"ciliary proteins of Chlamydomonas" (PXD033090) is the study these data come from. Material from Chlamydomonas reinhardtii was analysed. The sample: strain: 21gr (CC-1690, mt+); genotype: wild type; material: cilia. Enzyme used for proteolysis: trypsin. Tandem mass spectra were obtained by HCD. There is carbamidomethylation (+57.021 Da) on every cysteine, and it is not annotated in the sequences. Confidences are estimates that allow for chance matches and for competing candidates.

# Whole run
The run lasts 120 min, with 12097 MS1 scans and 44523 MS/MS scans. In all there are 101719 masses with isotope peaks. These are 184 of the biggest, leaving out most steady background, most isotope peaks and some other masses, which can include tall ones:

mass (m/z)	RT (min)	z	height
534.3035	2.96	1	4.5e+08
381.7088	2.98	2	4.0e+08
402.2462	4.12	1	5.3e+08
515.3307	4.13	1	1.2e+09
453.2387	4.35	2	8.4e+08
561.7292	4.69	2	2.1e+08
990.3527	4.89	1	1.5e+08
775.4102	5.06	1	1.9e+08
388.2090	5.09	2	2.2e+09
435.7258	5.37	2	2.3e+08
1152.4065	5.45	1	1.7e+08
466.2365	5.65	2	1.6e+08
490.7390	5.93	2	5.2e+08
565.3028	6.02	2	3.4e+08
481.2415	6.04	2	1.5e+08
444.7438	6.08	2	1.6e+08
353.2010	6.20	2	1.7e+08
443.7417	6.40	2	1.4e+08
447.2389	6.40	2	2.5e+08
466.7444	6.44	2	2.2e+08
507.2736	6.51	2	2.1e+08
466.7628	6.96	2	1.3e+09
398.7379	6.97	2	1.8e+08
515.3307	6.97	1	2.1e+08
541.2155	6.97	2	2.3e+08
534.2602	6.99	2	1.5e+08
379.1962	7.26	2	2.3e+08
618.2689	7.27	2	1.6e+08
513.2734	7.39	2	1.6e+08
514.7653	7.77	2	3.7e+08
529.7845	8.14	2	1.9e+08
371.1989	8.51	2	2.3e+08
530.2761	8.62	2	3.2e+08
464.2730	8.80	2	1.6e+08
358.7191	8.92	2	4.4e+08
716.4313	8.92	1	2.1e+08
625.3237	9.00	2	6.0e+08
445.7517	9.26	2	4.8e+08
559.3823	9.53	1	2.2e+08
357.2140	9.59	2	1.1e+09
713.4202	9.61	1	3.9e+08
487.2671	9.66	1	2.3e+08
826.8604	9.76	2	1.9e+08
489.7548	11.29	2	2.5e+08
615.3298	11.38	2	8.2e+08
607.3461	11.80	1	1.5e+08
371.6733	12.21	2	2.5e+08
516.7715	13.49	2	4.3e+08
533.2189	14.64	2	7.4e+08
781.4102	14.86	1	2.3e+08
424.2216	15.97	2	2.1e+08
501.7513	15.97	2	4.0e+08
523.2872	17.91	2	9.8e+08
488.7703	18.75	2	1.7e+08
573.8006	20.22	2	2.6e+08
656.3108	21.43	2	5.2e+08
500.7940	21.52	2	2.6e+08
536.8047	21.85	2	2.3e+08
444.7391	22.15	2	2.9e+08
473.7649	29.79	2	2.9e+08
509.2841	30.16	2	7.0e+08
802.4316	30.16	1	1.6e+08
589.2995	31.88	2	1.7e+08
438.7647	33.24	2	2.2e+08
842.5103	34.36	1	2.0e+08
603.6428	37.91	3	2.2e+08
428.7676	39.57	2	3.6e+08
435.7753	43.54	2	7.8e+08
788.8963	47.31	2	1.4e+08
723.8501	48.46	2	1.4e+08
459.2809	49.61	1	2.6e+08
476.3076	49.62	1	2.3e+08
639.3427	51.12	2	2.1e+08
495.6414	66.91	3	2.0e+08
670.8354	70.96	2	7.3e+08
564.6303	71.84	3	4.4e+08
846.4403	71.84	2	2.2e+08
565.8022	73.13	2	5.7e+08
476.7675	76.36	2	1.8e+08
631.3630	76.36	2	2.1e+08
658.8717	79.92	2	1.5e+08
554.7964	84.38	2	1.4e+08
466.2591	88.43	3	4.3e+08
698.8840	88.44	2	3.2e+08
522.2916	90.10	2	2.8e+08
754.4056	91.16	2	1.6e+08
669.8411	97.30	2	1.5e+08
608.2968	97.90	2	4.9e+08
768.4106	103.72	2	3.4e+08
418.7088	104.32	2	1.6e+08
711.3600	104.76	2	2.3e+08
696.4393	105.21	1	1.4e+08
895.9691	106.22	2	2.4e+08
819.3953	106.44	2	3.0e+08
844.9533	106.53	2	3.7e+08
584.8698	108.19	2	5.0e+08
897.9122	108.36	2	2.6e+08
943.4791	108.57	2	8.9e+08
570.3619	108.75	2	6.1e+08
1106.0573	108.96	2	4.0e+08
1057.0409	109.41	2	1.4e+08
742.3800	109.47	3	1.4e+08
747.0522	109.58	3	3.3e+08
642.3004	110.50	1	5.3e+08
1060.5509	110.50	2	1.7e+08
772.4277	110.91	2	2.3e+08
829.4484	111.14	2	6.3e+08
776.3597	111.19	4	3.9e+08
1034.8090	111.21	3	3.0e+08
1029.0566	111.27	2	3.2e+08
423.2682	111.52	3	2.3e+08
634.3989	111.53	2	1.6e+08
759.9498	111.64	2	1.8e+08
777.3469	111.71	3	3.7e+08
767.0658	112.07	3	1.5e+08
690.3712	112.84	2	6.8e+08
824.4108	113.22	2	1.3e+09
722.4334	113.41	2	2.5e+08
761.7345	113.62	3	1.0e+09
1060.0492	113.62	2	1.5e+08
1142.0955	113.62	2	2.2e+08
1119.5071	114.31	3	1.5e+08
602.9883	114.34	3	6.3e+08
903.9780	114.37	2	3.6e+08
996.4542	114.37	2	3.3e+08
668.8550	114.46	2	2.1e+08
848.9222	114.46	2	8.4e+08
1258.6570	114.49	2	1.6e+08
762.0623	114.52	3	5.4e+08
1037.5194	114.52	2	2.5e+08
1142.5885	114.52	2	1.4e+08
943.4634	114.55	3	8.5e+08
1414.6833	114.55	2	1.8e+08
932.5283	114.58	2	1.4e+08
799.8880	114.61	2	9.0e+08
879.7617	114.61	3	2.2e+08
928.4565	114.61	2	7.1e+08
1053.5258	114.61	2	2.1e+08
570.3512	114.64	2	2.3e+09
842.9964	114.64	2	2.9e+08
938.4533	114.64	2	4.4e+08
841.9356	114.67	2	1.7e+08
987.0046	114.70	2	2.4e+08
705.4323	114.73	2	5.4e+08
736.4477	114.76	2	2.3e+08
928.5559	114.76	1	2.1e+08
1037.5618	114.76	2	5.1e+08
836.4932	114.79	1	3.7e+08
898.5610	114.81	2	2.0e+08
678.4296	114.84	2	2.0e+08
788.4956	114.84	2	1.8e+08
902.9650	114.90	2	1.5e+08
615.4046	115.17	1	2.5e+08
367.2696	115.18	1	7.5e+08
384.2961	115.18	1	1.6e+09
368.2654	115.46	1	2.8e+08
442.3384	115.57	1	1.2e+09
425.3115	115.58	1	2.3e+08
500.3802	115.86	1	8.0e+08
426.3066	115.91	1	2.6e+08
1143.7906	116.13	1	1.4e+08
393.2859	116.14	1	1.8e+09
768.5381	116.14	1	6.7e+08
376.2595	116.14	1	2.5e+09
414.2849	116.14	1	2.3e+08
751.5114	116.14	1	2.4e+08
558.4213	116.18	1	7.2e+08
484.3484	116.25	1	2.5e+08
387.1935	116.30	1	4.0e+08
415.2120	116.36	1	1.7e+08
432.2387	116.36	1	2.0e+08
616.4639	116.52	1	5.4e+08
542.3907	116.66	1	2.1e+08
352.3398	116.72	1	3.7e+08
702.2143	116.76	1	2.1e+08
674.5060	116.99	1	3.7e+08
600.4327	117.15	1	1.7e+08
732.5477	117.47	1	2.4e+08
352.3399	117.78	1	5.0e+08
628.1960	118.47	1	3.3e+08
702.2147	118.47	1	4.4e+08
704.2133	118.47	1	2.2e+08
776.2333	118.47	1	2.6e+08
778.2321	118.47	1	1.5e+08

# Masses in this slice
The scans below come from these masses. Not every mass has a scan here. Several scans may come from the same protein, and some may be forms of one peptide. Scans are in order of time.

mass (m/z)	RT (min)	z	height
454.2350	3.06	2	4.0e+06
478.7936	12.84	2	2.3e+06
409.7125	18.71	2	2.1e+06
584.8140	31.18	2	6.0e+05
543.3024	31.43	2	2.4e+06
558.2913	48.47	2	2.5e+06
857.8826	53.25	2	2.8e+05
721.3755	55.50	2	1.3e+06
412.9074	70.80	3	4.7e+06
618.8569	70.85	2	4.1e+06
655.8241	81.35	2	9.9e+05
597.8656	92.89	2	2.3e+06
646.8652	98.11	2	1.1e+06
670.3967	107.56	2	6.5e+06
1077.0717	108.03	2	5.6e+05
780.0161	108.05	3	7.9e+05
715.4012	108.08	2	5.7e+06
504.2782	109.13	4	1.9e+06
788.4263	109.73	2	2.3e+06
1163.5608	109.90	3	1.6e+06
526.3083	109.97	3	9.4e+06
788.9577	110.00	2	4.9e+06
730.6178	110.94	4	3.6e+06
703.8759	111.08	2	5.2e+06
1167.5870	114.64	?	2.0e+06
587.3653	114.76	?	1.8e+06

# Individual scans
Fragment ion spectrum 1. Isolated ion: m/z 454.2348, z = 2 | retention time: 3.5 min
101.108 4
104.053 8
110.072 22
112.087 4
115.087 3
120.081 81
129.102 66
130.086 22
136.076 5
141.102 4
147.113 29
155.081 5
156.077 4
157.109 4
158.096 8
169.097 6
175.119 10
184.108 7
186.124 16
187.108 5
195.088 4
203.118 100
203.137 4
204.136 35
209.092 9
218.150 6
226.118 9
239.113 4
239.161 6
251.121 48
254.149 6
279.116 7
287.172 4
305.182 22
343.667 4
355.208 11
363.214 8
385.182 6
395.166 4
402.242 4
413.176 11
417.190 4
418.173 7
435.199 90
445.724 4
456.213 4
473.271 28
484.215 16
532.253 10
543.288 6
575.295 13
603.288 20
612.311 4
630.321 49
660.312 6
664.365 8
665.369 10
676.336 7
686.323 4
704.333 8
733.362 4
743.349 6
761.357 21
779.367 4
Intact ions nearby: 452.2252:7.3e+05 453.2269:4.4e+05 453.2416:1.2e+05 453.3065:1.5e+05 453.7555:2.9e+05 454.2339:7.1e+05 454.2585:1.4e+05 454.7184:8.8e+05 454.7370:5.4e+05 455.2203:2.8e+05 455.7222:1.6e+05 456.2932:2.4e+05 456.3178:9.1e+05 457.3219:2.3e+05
Ion assignments: imm K 101.11 | imm R-NH3 112.09 | y1-H2O 129.10 | y1-NH3 130.09 | imm Y 136.08 | y1 147.11 | y2-H2O 186.12 | y2-NH3 187.11 | y2 204.14 | y3-H2O 287.17 | y3 305.18 | b6-H2O²⁺ 343.67 | b3-H2O 417.19 | b3-NH3 418.17 | b3 435.20 | precursor-NH3²⁺ 445.72 | y5 473.27 | b4 532.25 | a5 575.30 | b5 603.29 | a6 676.34 | b6-H2O 686.32 | b6 704.33 | a7 733.36 | b7-H2O 743.35 | b7 761.36
Peptide: RYDPATGK
Conf.: near certain

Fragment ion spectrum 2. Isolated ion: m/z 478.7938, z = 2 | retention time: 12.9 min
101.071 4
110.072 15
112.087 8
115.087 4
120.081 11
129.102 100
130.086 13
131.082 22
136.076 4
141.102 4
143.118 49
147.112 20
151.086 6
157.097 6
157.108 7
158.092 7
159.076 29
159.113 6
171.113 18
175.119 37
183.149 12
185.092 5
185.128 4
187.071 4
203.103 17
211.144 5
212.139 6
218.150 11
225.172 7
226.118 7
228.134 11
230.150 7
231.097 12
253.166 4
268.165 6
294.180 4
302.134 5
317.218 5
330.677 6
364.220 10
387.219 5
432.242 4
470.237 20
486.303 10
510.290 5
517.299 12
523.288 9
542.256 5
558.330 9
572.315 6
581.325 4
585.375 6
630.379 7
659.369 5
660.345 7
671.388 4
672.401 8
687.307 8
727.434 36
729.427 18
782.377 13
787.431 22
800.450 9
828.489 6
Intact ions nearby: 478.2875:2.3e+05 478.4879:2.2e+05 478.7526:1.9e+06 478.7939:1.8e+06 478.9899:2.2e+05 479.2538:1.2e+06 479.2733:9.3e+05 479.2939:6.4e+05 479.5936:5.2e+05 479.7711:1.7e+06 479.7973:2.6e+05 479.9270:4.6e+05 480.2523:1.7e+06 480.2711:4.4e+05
Ion assignments: y1-H2O 129.10 | y1-NH3 130.09 | y1 147.11 | b2-H2O 212.14 | y2 218.15 | b2 230.15 | y7²⁺ 364.22 | y5 517.30 | y6 630.38 | y7 727.43 | y8 828.49
Peptide: KTPLGLEAK
Conf.: near certain

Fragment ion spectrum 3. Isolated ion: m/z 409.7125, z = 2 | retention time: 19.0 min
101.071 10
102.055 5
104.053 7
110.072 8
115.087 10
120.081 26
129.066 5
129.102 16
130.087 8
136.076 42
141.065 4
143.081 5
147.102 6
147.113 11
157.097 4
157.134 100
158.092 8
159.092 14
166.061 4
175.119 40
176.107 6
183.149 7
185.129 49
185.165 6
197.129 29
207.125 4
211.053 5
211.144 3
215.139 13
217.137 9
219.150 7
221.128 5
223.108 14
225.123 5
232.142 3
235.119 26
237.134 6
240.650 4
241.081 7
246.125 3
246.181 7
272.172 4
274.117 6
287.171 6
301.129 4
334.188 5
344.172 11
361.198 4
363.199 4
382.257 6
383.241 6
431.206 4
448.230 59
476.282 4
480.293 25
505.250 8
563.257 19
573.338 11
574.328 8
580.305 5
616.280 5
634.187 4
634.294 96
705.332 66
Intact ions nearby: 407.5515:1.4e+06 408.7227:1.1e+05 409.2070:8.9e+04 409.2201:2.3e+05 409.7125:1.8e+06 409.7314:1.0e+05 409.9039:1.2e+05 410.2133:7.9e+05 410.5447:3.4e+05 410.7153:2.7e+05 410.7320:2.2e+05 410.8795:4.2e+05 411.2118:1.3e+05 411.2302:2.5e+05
Ion assignments: int AA-CO 115.09 | int AA 143.08 | a2 157.13 | y1-NH3 158.09 | imm W 159.09 | y1 175.12 | b2 185.13 | int SW-CO 246.13 | int SW 274.12 | y2-NH3 344.17 | y2 361.20 | y3-NH3 431.21 | y3 448.23 | y4 563.26 | y5-H2O 616.28 | y5 634.29 | y6 705.33
Peptide: LAADSWR
Conf.: near certain

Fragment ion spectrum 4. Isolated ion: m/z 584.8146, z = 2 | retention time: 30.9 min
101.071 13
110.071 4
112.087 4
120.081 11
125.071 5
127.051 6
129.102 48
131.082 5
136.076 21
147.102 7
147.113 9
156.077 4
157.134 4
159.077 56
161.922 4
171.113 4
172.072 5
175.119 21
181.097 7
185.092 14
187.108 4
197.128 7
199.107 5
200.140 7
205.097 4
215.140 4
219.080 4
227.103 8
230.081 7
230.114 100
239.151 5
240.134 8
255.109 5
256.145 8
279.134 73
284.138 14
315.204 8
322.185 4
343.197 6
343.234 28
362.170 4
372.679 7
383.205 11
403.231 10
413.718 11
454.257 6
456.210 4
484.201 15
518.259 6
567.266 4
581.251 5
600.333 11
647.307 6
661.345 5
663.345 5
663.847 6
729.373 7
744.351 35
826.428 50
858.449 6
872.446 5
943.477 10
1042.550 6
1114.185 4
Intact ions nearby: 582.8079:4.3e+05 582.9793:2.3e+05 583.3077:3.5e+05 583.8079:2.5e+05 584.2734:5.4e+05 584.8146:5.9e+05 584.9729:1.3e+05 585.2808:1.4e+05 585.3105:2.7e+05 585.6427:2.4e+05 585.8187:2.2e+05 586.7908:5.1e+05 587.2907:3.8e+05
Ion assignments: y1-H2O 129.10 | a2 131.08 | y1 147.11 | b2 159.08 | b3 230.11 | a4 315.20 | b4 343.20 | y3 343.23 | y8²⁺ 413.72 | int PEGAE 484.20 | int PEGAEP 581.25 | y6 600.33 | y7 729.37 | y8 826.43
Peptide: TGALPEGAEPVK
Conf.: near certain

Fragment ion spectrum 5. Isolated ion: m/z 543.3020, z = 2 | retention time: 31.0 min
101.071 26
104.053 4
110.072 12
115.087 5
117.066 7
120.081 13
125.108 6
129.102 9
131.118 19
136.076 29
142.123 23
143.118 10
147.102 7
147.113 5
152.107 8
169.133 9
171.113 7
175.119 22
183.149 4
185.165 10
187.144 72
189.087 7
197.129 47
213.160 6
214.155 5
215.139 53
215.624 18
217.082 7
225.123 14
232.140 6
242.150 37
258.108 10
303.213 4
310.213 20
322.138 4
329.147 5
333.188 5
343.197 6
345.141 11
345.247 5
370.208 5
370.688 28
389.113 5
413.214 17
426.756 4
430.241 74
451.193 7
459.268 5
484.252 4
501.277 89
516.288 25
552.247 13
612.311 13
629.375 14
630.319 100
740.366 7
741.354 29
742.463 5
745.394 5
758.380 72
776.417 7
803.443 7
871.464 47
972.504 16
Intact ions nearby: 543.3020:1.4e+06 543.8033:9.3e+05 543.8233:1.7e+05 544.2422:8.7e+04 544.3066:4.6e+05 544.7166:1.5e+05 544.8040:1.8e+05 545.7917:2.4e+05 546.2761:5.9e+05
Ion assignments: imm Q 101.07 | y1 175.12 | a2 187.14 | b2-H2O 197.13 | int LQ-CO 214.16 | b2 215.14 | y2 232.14 | int LQ 242.15 | int QE 258.11 | b3-H2O 310.21 | int QEA 329.15 | y3 333.19 | int TLQ 343.20 | y7-H2O²⁺ 370.69 | y4-NH3 413.21 | y4 430.24 | y5-NH3 484.25 | y5 501.28 | y6-H2O 612.31 | y6 630.32 | y7-H2O 740.37 | y7-NH3 741.35 | y7 758.38 | y8 871.46 | y9 972.50
Peptide: LTLQEAPTGR
Conf.: near certain

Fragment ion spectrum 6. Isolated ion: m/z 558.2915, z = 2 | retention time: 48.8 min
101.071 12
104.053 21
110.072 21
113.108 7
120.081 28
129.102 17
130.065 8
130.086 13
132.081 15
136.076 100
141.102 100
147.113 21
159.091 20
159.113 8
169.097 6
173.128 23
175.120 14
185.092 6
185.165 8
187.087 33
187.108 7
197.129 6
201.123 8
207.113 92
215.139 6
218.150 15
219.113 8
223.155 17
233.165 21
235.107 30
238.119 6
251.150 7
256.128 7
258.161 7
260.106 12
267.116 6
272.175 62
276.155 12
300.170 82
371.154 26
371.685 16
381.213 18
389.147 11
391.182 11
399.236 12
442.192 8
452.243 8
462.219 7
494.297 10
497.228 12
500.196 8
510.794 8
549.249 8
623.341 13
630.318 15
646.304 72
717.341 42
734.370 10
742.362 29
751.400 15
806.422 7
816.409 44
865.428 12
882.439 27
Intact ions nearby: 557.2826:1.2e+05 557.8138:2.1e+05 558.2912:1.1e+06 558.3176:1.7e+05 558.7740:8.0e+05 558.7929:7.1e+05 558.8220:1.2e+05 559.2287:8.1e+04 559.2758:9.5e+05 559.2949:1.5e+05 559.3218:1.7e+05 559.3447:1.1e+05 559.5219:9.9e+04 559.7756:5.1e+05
Ion assignments: y1-H2O 129.10 | y1-NH3 130.09 | y1 147.11 | imm W 159.09 | int APS-H2O 238.12 | int APS 256.13 | a2 272.18 | y2 276.16 | b2 300.17 | int PSAD 371.15 | y3 391.18 | b3 399.24 | y4 462.22 | int PSADE 500.20 | y5 549.25 | y6 646.30 | y7 717.34 | y8 816.41
Peptide: LWVAPSADEK
Conf.: near certain
Likely also present: AYMQELYAK (2+, m/z 558.77): y2 218.15 | b2 235.11 | y3 381.21 | y4 494.30 | y5 623.34 | y6 751.40 | y7 882.44

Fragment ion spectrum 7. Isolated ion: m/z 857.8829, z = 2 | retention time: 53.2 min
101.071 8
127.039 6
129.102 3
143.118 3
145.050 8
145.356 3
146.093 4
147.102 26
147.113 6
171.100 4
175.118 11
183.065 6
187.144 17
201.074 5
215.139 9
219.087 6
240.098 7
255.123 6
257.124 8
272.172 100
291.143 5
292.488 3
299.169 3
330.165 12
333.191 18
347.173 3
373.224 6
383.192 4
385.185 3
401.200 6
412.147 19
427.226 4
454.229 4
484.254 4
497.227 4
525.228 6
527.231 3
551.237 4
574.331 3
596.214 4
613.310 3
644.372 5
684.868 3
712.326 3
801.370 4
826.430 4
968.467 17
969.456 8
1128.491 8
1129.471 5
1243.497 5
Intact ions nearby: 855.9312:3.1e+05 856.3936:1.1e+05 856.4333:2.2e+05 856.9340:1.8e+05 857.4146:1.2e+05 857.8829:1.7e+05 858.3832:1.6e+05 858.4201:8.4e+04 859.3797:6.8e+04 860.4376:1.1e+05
Ion assignments: imm Q 101.07 | y1 175.12 | a2 187.14 | b2 215.14 | y2 272.17 | b3 330.17 | b4-H2O 383.19 | b4 401.20 | b5-H2O 454.23 | y4 484.25 | y9 968.47 | y10 1128.49
Peptide: TLDAADCPAGMQPDPR
Conf.: near certain

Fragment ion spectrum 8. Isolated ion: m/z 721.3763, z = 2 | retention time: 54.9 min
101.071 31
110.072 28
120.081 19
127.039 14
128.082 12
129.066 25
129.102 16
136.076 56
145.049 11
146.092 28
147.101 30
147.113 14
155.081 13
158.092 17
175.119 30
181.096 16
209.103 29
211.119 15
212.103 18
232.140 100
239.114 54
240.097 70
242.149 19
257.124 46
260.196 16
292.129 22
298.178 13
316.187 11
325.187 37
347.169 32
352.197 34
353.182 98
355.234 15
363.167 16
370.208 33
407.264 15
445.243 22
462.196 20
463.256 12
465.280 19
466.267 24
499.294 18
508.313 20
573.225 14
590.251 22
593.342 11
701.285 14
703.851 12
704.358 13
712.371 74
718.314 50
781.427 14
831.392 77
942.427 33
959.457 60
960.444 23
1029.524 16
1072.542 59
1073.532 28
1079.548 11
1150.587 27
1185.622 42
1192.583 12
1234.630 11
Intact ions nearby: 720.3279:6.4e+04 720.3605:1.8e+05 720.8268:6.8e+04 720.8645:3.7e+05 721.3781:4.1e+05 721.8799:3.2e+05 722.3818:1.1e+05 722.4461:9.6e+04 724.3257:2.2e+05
Ion assignments: a1 101.07 | y1-NH3 158.09 | y1 175.12 | y2 232.14 | b2-H2O 239.11 | b2-NH3 240.10 | int QL 242.15 | b2 257.12 | y3 347.17 | b3-H2O 352.20 | b3-NH3 353.18 | int QLL 355.23 | b3 370.21 | y4 462.20 | b4-H2O 465.28 | b4-NH3 466.27 | y5-NH3 573.23 | y5 590.25 | b5-H2O 593.34 | y6-NH3 701.29 | precursor-H2O²⁺ 712.37 | y6 718.31 | y7 831.39 | y8-NH3 942.43 | y8 959.46 | y9 1072.54 | y10 1185.62 | b10-H2O 1192.58
Peptide: QQLLQLQQDDGR
Conf.: near certain

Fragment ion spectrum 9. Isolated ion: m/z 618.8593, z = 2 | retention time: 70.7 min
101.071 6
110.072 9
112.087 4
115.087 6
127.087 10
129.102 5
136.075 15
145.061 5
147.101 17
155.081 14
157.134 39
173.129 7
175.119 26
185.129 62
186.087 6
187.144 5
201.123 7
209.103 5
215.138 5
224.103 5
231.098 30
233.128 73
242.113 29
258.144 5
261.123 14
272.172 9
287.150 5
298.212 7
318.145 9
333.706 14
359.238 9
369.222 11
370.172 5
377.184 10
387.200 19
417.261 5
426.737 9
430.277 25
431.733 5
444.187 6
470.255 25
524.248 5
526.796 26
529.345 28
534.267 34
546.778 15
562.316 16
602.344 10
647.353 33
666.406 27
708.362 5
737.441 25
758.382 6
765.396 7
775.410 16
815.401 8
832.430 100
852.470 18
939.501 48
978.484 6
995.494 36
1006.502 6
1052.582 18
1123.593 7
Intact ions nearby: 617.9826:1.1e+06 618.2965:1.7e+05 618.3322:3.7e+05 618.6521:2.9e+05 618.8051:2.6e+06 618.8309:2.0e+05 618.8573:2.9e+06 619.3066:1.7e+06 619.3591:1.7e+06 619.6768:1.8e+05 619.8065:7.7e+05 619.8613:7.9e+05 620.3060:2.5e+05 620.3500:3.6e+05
Ion assignments: imm H 110.07 | imm R-NH3 112.09 | a2 157.13 | int LS-CO 173.13 | y1 175.12 | b2 185.13 | int LS 201.12 | int AH 209.10 | b3 298.21 | y6²⁺ 333.71 | y3 359.24 | y7²⁺ 369.22 | y8²⁺ 426.74 | y4 430.28 | y9²⁺ 470.26 | y10²⁺ 526.80 | y5 529.35 | y11²⁺ 562.32 | y6 666.41 | b7 708.36 | y7 737.44 | y8 852.47 | y9 939.50 | y10 1052.58
Peptide: LALSDAHVAALR
Conf.: near certain

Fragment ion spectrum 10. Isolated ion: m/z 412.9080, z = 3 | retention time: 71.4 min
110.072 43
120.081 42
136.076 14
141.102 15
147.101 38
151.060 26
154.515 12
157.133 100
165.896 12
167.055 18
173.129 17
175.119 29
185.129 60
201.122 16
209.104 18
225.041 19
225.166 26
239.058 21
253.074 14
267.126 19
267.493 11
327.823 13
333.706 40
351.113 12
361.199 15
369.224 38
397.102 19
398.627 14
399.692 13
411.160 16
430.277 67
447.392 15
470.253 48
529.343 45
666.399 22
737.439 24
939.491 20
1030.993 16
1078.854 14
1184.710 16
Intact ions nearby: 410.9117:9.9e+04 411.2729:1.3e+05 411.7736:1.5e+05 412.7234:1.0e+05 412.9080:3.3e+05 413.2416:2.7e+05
Same neutral mass as scan 9, at another charge. Shared peaks include that scan's y4, y5, y6, y6²⁺, y7, y7²⁺, y9 and y9²⁺.
Ion assignments: imm H 110.07 | a2 157.13 | int LS-CO 173.13 | y1 175.12 | b2 185.13 | int LS 201.12 | int AH 209.10 | y6²⁺ 333.71 | y7²⁺ 369.22 | int SDAH 411.16 | y4 430.28 | y9²⁺ 470.25 | y5 529.34 | y6 666.40 | y7 737.44 | y9 939.49
Peptide: LALSDAHVAALR
Conf.: near certain

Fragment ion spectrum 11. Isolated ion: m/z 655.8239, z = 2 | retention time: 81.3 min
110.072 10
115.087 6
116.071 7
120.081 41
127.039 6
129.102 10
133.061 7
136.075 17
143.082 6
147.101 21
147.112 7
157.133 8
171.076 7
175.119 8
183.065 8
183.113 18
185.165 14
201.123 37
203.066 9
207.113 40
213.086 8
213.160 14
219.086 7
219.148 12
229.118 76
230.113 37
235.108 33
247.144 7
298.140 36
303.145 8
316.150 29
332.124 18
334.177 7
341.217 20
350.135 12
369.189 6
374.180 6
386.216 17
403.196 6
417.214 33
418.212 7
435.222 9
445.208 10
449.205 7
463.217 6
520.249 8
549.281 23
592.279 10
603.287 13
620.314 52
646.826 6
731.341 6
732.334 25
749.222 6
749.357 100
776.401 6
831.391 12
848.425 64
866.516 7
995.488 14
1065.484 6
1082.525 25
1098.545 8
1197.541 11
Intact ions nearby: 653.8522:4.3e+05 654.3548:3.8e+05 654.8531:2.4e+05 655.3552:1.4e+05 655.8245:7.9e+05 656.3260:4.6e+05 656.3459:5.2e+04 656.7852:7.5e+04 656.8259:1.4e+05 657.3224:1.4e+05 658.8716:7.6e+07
Ion assignments: imm F 120.08 | y1 133.06 | imm Y 136.08 | a2 201.12 | int DS 203.07 | int SF-CO 207.11 | y2-NH3 213.09 | int FV-CO 219.15 | b2 229.12 | y2 230.11 | int SF 235.11 | int FV 247.14 | b3-H2O 298.14 | b3 316.15 | int DSF-H2O 332.12 | int SFV 334.18 | int DSF 350.14 | y3-NH3 369.19 | y3 386.22 | a4 435.22 | b4-H2O 445.21 | int DSFV 449.21 | b4 463.22 | int EAYR 520.25 | y4 549.28 | y5-NH3 603.29 | y5 620.31 | y6-H2O 731.34 | y6-NH3 732.33 | y6 749.36 | y7-NH3 831.39 | y7 848.43 | y8 995.49 | y9 1082.53 | y10 1197.54
Peptide: LDSFVEAYRPN
Conf.: near certain

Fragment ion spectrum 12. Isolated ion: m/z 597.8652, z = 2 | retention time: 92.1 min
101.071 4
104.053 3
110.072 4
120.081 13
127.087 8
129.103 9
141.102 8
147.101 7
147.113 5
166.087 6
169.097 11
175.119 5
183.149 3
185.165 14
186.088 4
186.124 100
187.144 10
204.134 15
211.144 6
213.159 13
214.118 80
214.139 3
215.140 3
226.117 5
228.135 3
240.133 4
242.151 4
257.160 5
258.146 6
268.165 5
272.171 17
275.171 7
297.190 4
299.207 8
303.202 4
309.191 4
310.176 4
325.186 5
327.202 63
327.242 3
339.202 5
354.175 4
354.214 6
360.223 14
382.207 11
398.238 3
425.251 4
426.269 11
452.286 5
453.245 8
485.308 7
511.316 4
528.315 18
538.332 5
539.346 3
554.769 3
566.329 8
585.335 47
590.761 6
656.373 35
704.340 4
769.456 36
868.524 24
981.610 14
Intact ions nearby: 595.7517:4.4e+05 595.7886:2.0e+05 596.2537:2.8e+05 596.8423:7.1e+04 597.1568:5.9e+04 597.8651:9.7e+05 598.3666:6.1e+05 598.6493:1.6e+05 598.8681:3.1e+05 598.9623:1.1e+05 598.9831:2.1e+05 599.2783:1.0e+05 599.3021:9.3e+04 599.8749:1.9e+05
Ion assignments: y1-H2O 129.10 | int PA-CO 141.10 | y1 147.11 | int PA 169.10 | int VL-CO 185.17 | a2 186.12 | y2 204.13 | int VL 213.16 | b2 214.12 | int AGP 226.12 | int AGV 228.14 | int LAG 242.15 | a3 299.21 | y3 303.20 | b3-H2O 309.19 | b3-NH3 310.18 | int PAGV 325.19 | b3 327.20 | int LAGP 339.20 | y4 360.22 | int PAGVG 382.21 | b4 426.27 | y6 528.32 | y7 585.34 | y8 656.37 | y9 769.46 | y10 868.52 | y11 981.61
Peptide: NVLVLAGPAGVGK
Conf.: near certain

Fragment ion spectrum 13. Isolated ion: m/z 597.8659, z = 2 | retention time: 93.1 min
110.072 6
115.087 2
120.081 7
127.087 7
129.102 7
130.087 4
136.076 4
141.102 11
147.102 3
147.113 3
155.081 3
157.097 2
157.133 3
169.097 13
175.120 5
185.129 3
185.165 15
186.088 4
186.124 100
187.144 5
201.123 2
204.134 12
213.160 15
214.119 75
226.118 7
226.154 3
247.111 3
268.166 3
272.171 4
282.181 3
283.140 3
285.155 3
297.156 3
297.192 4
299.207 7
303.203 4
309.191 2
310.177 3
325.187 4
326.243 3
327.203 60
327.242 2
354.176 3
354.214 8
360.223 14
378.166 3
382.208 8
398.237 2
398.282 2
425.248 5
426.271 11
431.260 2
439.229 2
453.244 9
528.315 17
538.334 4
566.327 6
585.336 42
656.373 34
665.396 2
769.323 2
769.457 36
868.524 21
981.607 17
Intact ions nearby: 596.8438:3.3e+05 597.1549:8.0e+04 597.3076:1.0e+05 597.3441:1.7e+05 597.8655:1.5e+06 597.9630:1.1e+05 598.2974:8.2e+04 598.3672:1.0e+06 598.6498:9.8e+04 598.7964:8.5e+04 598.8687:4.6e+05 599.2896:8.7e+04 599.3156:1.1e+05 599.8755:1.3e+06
Same precursor as scan 12. Recurring here: that scan's y3, y4, y6, y7, y8, y9, y10 and y11.
Ion assignments: int GP-CO 127.09 | y1-H2O 129.10 | y1-NH3 130.09 | int PA-CO 141.10 | y1 147.11 | int GP 155.08 | int GV 157.10 | int LA-CO 157.13 | int PA 169.10 | int LA 185.13 | int VL-CO 185.17 | a2 186.12 | y2 204.13 | int VL 213.16 | b2 214.12 | int AGP 226.12 | int GPAG 283.14 | int AGVG 285.16 | int AGPA 297.16 | a3 299.21 | y3 303.20 | b3-H2O 309.19 | b3-NH3 310.18 | int PAGV 325.19 | int LVL 326.24 | b3 327.20 | y4 360.22 | int PAGVG 382.21 | b4 426.27 | y5 431.26 | y6 528.32 | y7 585.34 | y8 656.37 | y9 769.46 | y10 868.52 | y11 981.61
Peptide: NVLVLAGPAGVGK
Conf.: near certain

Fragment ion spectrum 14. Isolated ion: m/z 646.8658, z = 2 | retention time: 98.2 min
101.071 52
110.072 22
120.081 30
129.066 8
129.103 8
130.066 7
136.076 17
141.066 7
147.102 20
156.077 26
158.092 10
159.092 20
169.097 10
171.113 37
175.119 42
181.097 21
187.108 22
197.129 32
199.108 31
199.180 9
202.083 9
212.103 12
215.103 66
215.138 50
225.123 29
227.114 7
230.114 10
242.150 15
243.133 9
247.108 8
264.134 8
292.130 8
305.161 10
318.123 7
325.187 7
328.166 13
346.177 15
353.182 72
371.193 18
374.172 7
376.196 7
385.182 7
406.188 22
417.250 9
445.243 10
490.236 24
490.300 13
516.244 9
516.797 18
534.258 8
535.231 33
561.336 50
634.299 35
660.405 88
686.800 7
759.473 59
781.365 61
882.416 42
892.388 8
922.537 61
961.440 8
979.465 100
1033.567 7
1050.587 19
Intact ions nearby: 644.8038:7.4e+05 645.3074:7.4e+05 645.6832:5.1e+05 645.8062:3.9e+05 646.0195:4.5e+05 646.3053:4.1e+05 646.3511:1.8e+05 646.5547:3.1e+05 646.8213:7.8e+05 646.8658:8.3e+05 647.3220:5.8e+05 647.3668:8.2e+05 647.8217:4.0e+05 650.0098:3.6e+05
Ion assignments: imm Q 101.07 | imm Y 136.08 | y1-NH3 158.09 | y1 175.12 | a2 215.14 | b2-H2O 225.12 | b2 243.13 | b3-H2O 353.18 | b3 371.19 | y4 490.30 | b4-H2O 516.24 | y9-H2O²⁺ 516.80 | b4 534.26 | y5 561.34 | y6 660.41 | y7 759.47 | y8 922.54 | y9-NH3 1033.57 | y9 1050.59
Peptide: ELQYVVATTLR
Conf.: near certain
Likely also present: VDVPTFVEACR (2+, m/z 646.82): b2 215.10 | y3 406.19 | y4 535.23 | y5 634.30 | y6 781.37 | y7 882.42 | y8 979.47

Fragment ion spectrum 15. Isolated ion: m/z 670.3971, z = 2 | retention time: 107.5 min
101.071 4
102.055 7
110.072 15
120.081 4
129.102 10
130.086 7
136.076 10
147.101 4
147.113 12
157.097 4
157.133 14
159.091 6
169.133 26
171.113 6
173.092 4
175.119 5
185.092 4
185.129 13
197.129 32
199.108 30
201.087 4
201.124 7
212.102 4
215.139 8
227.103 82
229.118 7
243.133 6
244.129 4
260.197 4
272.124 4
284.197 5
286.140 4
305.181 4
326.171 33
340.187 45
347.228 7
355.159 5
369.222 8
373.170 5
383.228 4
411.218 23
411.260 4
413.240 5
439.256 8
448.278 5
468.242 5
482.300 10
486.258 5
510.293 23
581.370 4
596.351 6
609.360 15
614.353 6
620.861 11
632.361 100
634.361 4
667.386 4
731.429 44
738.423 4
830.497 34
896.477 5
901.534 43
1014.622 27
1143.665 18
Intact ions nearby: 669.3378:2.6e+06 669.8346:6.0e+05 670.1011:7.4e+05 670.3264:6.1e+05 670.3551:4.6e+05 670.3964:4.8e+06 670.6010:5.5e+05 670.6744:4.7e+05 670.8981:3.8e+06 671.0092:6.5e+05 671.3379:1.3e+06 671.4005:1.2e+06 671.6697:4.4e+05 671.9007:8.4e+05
Ion assignments: imm E 102.06 | y1-H2O 129.10 | y1-NH3 130.09 | y1 147.11 | int PS-CO 157.10 | int LA-CO 157.13 | a2 169.13 | int AV 171.11 | int PS 185.09 | int LA 185.13 | b2 197.13 | int PE-CO 199.11 | int SL 201.12 | int EL-CO 215.14 | int PE 227.10 | int EL 243.13 | y2 260.20 | int LAV 284.20 | int PST 286.14 | b3 326.17 | int PEL 340.19 | y3 347.23 | int PSTS 373.17 | int VVPS 383.23 | a4 411.26 | int ELAV 413.24 | b4 439.26 | y4 448.28 | a5 482.30 | int PSTSL 486.26 | b5 510.29 | a6 581.37 | b6 609.36 | y6-H2O 614.35 | y12²⁺ 620.86 | y6 632.36 | y7 731.43 | y8 830.50 | y9 901.53 | y10 1014.62 | y11 1143.67
Peptide: VPELAVVPSTSLK
Conf.: near certain

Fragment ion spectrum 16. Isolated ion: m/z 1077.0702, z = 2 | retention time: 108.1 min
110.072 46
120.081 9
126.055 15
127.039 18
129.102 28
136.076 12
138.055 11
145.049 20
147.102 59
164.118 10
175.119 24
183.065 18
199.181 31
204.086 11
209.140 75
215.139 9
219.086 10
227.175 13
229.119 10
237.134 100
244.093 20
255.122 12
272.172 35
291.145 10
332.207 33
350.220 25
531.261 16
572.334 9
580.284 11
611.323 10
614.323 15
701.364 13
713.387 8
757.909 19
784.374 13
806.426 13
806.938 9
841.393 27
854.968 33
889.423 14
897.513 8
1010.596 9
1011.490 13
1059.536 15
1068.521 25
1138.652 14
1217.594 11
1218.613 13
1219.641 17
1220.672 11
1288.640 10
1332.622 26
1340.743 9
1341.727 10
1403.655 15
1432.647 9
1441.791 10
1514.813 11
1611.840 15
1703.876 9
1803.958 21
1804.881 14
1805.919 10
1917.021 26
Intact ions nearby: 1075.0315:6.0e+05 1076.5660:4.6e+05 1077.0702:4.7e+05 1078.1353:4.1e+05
Ion assignments: imm H 110.07 | y1 175.12 | a2 209.14 | b2 237.13 | y2 272.17 | b3-H2O 332.21 | b3 350.22 | y6 614.32 | y7 713.39 | y9 897.51 | y10 1010.60 | y11 1138.65 | y13 1340.74 | y14 1441.79 | y17 1803.96 | y18 1917.02
Peptide: HVITCTTTTQLALVAAAEPR
Conf.: near certain

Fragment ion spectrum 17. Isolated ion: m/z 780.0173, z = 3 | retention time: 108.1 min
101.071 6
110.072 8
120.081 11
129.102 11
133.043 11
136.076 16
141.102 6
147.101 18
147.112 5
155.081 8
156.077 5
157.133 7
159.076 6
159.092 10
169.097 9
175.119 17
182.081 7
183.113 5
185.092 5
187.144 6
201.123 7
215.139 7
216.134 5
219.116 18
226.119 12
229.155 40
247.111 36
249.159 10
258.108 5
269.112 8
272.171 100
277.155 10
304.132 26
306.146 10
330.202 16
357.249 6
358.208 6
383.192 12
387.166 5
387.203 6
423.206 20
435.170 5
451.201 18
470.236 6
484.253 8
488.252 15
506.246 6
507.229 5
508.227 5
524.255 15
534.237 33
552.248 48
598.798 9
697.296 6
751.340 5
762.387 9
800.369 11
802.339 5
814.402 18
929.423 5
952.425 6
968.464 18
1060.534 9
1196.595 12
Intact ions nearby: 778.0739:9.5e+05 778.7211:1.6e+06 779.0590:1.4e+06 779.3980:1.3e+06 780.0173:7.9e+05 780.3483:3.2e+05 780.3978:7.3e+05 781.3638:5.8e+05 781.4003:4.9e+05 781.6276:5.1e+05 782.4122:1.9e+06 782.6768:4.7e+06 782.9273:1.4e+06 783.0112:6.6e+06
Ion assignments: imm Q 101.07 | imm C(cam) 133.04 | imm Y 136.08 | y1 175.12 | int PAG 226.12 | a2 249.16 | int DAA 258.11 | y2 272.17 | b2 277.16 | b3-H2O 358.21 | y3 387.20 | y4 484.25 | y7 800.37 | y9 968.46
Peptide: YLVSCTLDAADCPAGMQPDPR as its M+1 isotope
Conf.: very likely

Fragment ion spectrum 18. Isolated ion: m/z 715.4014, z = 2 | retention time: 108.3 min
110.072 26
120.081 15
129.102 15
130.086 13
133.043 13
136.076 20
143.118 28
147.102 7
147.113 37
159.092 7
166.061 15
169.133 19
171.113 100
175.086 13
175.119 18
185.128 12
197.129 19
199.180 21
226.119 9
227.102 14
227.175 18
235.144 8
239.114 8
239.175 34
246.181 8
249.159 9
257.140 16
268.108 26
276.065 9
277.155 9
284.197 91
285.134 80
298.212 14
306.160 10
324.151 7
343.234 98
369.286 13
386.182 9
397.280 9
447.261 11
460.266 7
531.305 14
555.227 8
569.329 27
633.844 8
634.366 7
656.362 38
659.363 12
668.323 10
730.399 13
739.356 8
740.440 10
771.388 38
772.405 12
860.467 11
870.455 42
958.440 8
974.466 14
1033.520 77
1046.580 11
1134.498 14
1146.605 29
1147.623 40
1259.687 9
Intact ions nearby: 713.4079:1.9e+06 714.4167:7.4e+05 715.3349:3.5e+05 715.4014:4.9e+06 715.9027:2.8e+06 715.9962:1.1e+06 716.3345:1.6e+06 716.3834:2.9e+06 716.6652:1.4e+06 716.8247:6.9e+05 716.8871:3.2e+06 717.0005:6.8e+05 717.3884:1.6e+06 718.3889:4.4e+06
Ion assignments: y1-H2O 129.10 | y1-NH3 130.09 | imm Y 136.08 | a2 143.12 | y1 147.11 | int PV-CO 169.13 | b2 171.11 | int AL 185.13 | int PV 197.13 | int LL-CO 199.18 | int PE 227.10 | int LL 227.18 | y2 246.18 | int LY-CO 249.16 | int LY 277.16 | b3 284.20 | int ALL 298.21 | y3 343.23 | a4 369.29 | b4 397.28 | y5 569.33 | y6 656.36 | y7 771.39 | y8 870.46 | y9 1033.52 | y10 1146.61 | y11 1259.69
Peptide: VALLYVDSPEPVK
Conf.: near certain
Likely also present: VSCHALASSVCDEAQAWVR (3+, m/z 716.00): y1 175.12 | y3 460.27 | y4 531.31 | y5 659.36 | b6 668.32 | y6 730.40 | b7 739.36 | y8 974.47 | y9 1134.50

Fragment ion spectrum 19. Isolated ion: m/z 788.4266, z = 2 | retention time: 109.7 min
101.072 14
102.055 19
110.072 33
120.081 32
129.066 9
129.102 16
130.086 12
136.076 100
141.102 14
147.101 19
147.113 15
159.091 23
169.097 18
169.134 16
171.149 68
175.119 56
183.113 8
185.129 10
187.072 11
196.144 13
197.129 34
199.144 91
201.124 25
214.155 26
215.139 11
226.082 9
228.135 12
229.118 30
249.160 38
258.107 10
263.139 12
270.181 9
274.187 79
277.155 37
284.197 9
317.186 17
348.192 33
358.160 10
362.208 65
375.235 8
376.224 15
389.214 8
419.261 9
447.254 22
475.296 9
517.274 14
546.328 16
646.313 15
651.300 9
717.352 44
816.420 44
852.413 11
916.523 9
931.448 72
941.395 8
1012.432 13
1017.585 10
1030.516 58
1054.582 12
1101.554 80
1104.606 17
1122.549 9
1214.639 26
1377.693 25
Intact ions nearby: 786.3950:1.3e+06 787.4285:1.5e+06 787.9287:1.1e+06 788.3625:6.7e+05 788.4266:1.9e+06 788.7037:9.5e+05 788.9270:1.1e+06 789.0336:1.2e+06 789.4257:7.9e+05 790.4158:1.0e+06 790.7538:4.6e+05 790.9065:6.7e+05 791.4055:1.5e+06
Ion assignments: imm Q 101.07 | imm E 102.06 | imm Y 136.08 | a2 171.15 | y1 175.12 | int LA 185.13 | b2 199.14 | int YL-CO 249.16 | int EQ 258.11 | int VY 263.14 | y2 274.19 | int YL 277.16 | int LAV 284.20 | int YLA 348.19 | b3 362.21 | int VYL 376.22 | y3 389.21 | b4 475.30 | y4 517.27 | b5 546.33 | y5 646.31 | y6 717.35 | y7 816.42 | y8 931.45 | y9 1030.52 | y10 1101.55 | y11 1214.64 | y12 1377.69
Peptide: VVYLAVDVAEQDVR
Conf.: near certain

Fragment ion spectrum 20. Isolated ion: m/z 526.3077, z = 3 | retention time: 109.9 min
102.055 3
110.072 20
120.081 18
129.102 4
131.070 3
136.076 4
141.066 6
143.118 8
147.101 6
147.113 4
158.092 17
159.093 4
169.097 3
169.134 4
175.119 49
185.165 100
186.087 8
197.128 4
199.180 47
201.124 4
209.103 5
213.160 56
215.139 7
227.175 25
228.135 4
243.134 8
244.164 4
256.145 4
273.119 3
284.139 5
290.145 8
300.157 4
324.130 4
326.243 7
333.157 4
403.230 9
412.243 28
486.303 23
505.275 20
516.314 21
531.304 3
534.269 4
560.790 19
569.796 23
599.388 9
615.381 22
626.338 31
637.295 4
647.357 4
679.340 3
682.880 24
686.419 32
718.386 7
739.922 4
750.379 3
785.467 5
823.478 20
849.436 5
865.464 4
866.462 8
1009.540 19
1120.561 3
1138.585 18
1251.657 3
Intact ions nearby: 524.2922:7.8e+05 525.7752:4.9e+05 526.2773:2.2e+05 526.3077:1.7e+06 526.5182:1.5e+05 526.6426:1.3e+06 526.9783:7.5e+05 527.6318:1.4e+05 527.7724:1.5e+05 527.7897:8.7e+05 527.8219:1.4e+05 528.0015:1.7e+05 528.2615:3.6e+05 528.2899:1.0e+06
Ion assignments: imm E 102.06 | imm H 110.07 | y1-NH3 158.09 | y1 175.12 | a2 185.17 | int LL-CO 199.18 | int HA 209.10 | b2 213.16 | int LE-CO 215.14 | int LL 227.18 | int LE 243.13 | y2-NH3 273.12 | y2 290.15 | int LEG 300.16 | int GEH 324.13 | b3 326.24 | y3 403.23 | y7²⁺ 412.24 | y9²⁺ 505.28 | y4 516.31 | b10²⁺ 531.30 | y10-H2O²⁺ 560.79 | y10²⁺ 569.80 | y5 615.38 | y11²⁺ 626.34 | y12²⁺ 682.88 | y6 686.42 | y7 823.48 | y9 1009.54 | y10 1138.59 | y11 1251.66
Peptide: VLLLEGEHAVLLDR
Conf.: near certain

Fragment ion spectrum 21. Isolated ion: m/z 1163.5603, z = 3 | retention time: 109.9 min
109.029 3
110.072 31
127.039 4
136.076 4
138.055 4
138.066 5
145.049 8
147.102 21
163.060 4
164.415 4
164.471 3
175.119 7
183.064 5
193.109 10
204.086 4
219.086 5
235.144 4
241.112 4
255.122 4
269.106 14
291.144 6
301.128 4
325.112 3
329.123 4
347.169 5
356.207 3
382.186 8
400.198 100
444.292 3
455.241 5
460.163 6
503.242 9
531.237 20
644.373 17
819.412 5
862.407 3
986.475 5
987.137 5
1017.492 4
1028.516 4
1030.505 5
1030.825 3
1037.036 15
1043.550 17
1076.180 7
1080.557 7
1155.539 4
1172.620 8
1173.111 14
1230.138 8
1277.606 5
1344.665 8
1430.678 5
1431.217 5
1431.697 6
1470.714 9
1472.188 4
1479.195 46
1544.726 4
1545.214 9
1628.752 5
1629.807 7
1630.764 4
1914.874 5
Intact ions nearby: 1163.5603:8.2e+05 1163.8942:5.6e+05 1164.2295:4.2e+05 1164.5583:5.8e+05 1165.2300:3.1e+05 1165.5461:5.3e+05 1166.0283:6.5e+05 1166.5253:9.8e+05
Ion assignments: imm H 110.07 | imm Y 136.08 | y1 175.12 | a2 235.14 | int HM-CO 241.11 | int HM 269.11 | int YH 301.13 | b3-H2O 382.19 | b3 400.20 | y4 444.29 | a4 503.24 | b4 531.24 | y6 644.37 | y15²⁺ 819.41 | y19-NH3²⁺ 1028.52 | y19²⁺ 1037.04 | y10 1043.55 | y20²⁺ 1080.56 | y22²⁺ 1172.62 | y22²⁺+i 1173.11 | y23²⁺ 1230.14 | y25²⁺ 1344.67 | y27²⁺ 1430.68 | y28-NH3²⁺ 1470.71 | y28²⁺ 1479.20 | y29²⁺ 1544.73
Peptide: VYHMPGDNDDALSPPIQPERPDGNLDAEVVAR as its M+1 isotope
Conf.: very likely

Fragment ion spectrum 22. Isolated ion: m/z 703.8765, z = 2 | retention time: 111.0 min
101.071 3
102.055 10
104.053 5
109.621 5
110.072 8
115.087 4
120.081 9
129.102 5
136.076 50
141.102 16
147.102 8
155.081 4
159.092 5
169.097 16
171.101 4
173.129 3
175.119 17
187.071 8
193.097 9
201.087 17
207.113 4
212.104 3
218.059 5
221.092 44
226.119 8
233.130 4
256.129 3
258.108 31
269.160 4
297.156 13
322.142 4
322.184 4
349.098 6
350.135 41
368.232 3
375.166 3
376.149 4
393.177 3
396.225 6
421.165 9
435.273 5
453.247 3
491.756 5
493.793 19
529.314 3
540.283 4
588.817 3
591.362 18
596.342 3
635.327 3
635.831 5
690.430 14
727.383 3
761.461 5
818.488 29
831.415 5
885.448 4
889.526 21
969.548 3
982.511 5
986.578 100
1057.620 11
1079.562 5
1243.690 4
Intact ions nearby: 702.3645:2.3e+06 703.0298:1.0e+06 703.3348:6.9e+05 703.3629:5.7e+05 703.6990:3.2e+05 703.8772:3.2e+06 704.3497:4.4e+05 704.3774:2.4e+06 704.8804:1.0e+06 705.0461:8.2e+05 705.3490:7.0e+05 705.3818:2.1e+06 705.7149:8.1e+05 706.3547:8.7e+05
Ion assignments: imm E 102.06 | imm F 120.08 | imm Y 136.08 | int AP-CO 141.10 | int AP 169.10 | y1 175.12 | int GE 187.07 | a2 193.10 | int EA 201.09 | b2 221.09 | int PAG 226.12 | int GEA 258.11 | int APAG 297.16 | a3 322.14 | y2 322.18 | b3 350.14 | int PAGAV 396.23 | y3 435.27 | int PAGAVG 453.25 | y10²⁺ 493.79 | y11²⁺ 529.31 | y5 591.36 | y6 690.43 | y7 761.46 | y8 818.49 | y9 889.53 | y10-NH3 969.55 | y10 986.58 | y11 1057.62 | y13 1243.69
Peptide: YGEAPAGAVGVLFR
Conf.: near certain

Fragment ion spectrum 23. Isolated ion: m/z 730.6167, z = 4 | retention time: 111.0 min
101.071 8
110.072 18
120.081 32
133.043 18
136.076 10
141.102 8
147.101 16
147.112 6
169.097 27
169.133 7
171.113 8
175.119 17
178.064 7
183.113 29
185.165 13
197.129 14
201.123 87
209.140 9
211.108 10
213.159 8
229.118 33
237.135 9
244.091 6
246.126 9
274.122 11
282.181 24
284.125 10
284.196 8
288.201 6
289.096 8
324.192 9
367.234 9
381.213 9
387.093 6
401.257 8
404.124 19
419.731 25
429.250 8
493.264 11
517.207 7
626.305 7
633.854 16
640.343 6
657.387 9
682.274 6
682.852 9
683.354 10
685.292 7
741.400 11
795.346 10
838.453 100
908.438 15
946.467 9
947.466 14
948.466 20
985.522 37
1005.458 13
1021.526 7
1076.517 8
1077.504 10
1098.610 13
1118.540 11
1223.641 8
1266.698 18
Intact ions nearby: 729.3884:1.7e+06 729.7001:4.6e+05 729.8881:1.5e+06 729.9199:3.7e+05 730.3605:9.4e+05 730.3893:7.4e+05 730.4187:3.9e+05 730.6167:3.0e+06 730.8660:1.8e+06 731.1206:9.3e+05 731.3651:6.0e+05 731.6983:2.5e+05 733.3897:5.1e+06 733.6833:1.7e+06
Ion assignments: imm Q 101.07 | imm H 110.07 | imm F 120.08 | imm C(cam) 133.04 | int PA-CO 141.10 | int PA 169.10 | int LG 171.11 | y1 175.12 | int VL-CO 185.17 | a2 201.12 | b2-H2O 211.11 | int VL 213.16 | b2 229.12 | int QD 244.09 | int LC-CO 246.13 | int LC 274.12 | int PAL 282.18 | int DPA 284.13 | y2 288.20 | int CQ 289.10 | b3-H2O 324.19 | b4-H2O 381.21 | int CQD 404.12 | y7²⁺ 419.73 | int PALF 429.25 | y8²⁺ 493.26 | int LCQD 517.21 | y11²⁺ 633.85 | y12-NH3²⁺ 682.85 | y12-NH3²⁺+i 683.35 | y6 741.40 | y7 838.45 | y8 985.52 | b10-H2O 1005.46 | y9 1098.61 | b11-H2O 1118.54 | y11 1266.70
Peptide: EVLGANAHCALLCQDPALFPTSHQLR as its M+1 isotope
Conf.: very likely

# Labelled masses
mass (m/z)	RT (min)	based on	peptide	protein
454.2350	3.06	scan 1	RYDPATGK	adenylate kinase (A0A2K3D425)
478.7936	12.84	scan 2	KTPLGLEAK	adenylate kinase (A0A2K3D425)
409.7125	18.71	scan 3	LAADSWR	adenylate kinase (A0A2K3D425)
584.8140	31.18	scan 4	TGALPEGAEPVK	adenylate kinase (A0A2K3D425)
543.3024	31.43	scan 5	LTLQEAPTGR	adenylate kinase (A0A2K3D425)
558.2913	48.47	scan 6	LWVAPSADEK	adenylate kinase (A0A2K3D425)
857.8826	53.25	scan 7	TLDAADCPAGMQPDPR	adenylate kinase (A0A2K3D425)
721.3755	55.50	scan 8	QQLLQLQQDDGR	adenylate kinase (A0A2K3D425)
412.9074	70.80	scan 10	LALSDAHVAALR	adenylate kinase (A0A2K3D425)
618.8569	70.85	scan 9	LALSDAHVAALR	adenylate kinase (A0A2K3D425)
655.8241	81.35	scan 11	LDSFVEAYRPN	adenylate kinase (A0A2K3D425)
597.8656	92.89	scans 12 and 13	NVLVLAGPAGVGK	adenylate kinase (A0A2K3D425)
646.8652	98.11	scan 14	ELQYVVATTLR	adenylate kinase (A0A2K3D425)
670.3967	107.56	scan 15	VPELAVVPSTSLK	adenylate kinase (A0A2K3D425)
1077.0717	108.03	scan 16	HVITCTTTTQLALVAAAEPR	adenylate kinase (A0A2K3D425)
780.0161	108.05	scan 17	YLVSCTLDAADCPAGMQPDPR as its M+1 isotope	adenylate kinase (A0A2K3D425)
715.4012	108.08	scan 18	VALLYVDSPEPVK	adenylate kinase (A0A2K3D425)
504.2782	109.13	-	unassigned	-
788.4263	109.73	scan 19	VVYLAVDVAEQDVR	adenylate kinase (A0A2K3D425)
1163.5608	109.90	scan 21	VYHMPGDNDDALSPPIQPERPDGNLDAEVVAR as its M+1 isotope	adenylate kinase (A0A2K3D425)
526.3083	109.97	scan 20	VLLLEGEHAVLLDR	adenylate kinase (A0A2K3D425)
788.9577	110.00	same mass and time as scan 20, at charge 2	VLLLEGEHAVLLDR	adenylate kinase (A0A2K3D425)
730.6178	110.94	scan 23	EVLGANAHCALLCQDPALFPTSHQLR as its M+1 isotope	adenylate kinase (A0A2K3D425)
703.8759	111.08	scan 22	YGEAPAGAVGVLFR	adenylate kinase (A0A2K3D425)
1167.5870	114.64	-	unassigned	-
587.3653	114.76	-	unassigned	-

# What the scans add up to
- Scans 1, 2, 3, 4, 5, 6, 7, 8, 9, 10, 11, 12, 13, 14, 15, 16, 17, 18, 19, 20, 21, 22 and 23: 21 peptides of adenylate kinase (CHLRE_12g519950v5, A0A2K3D425). These scans cover residues 1280-1288, 1345-1358, 1363-1402, 1418-1429, 1462-1485, 1489-1500, 1508-1533, 1543-1555, 1577-1589, 1798-1811, 1917-1923, 2018-2031, 2136-2146, 2154-2173, 2178-2187, 2252-2284 and 2287-2296 of its 2540 residues.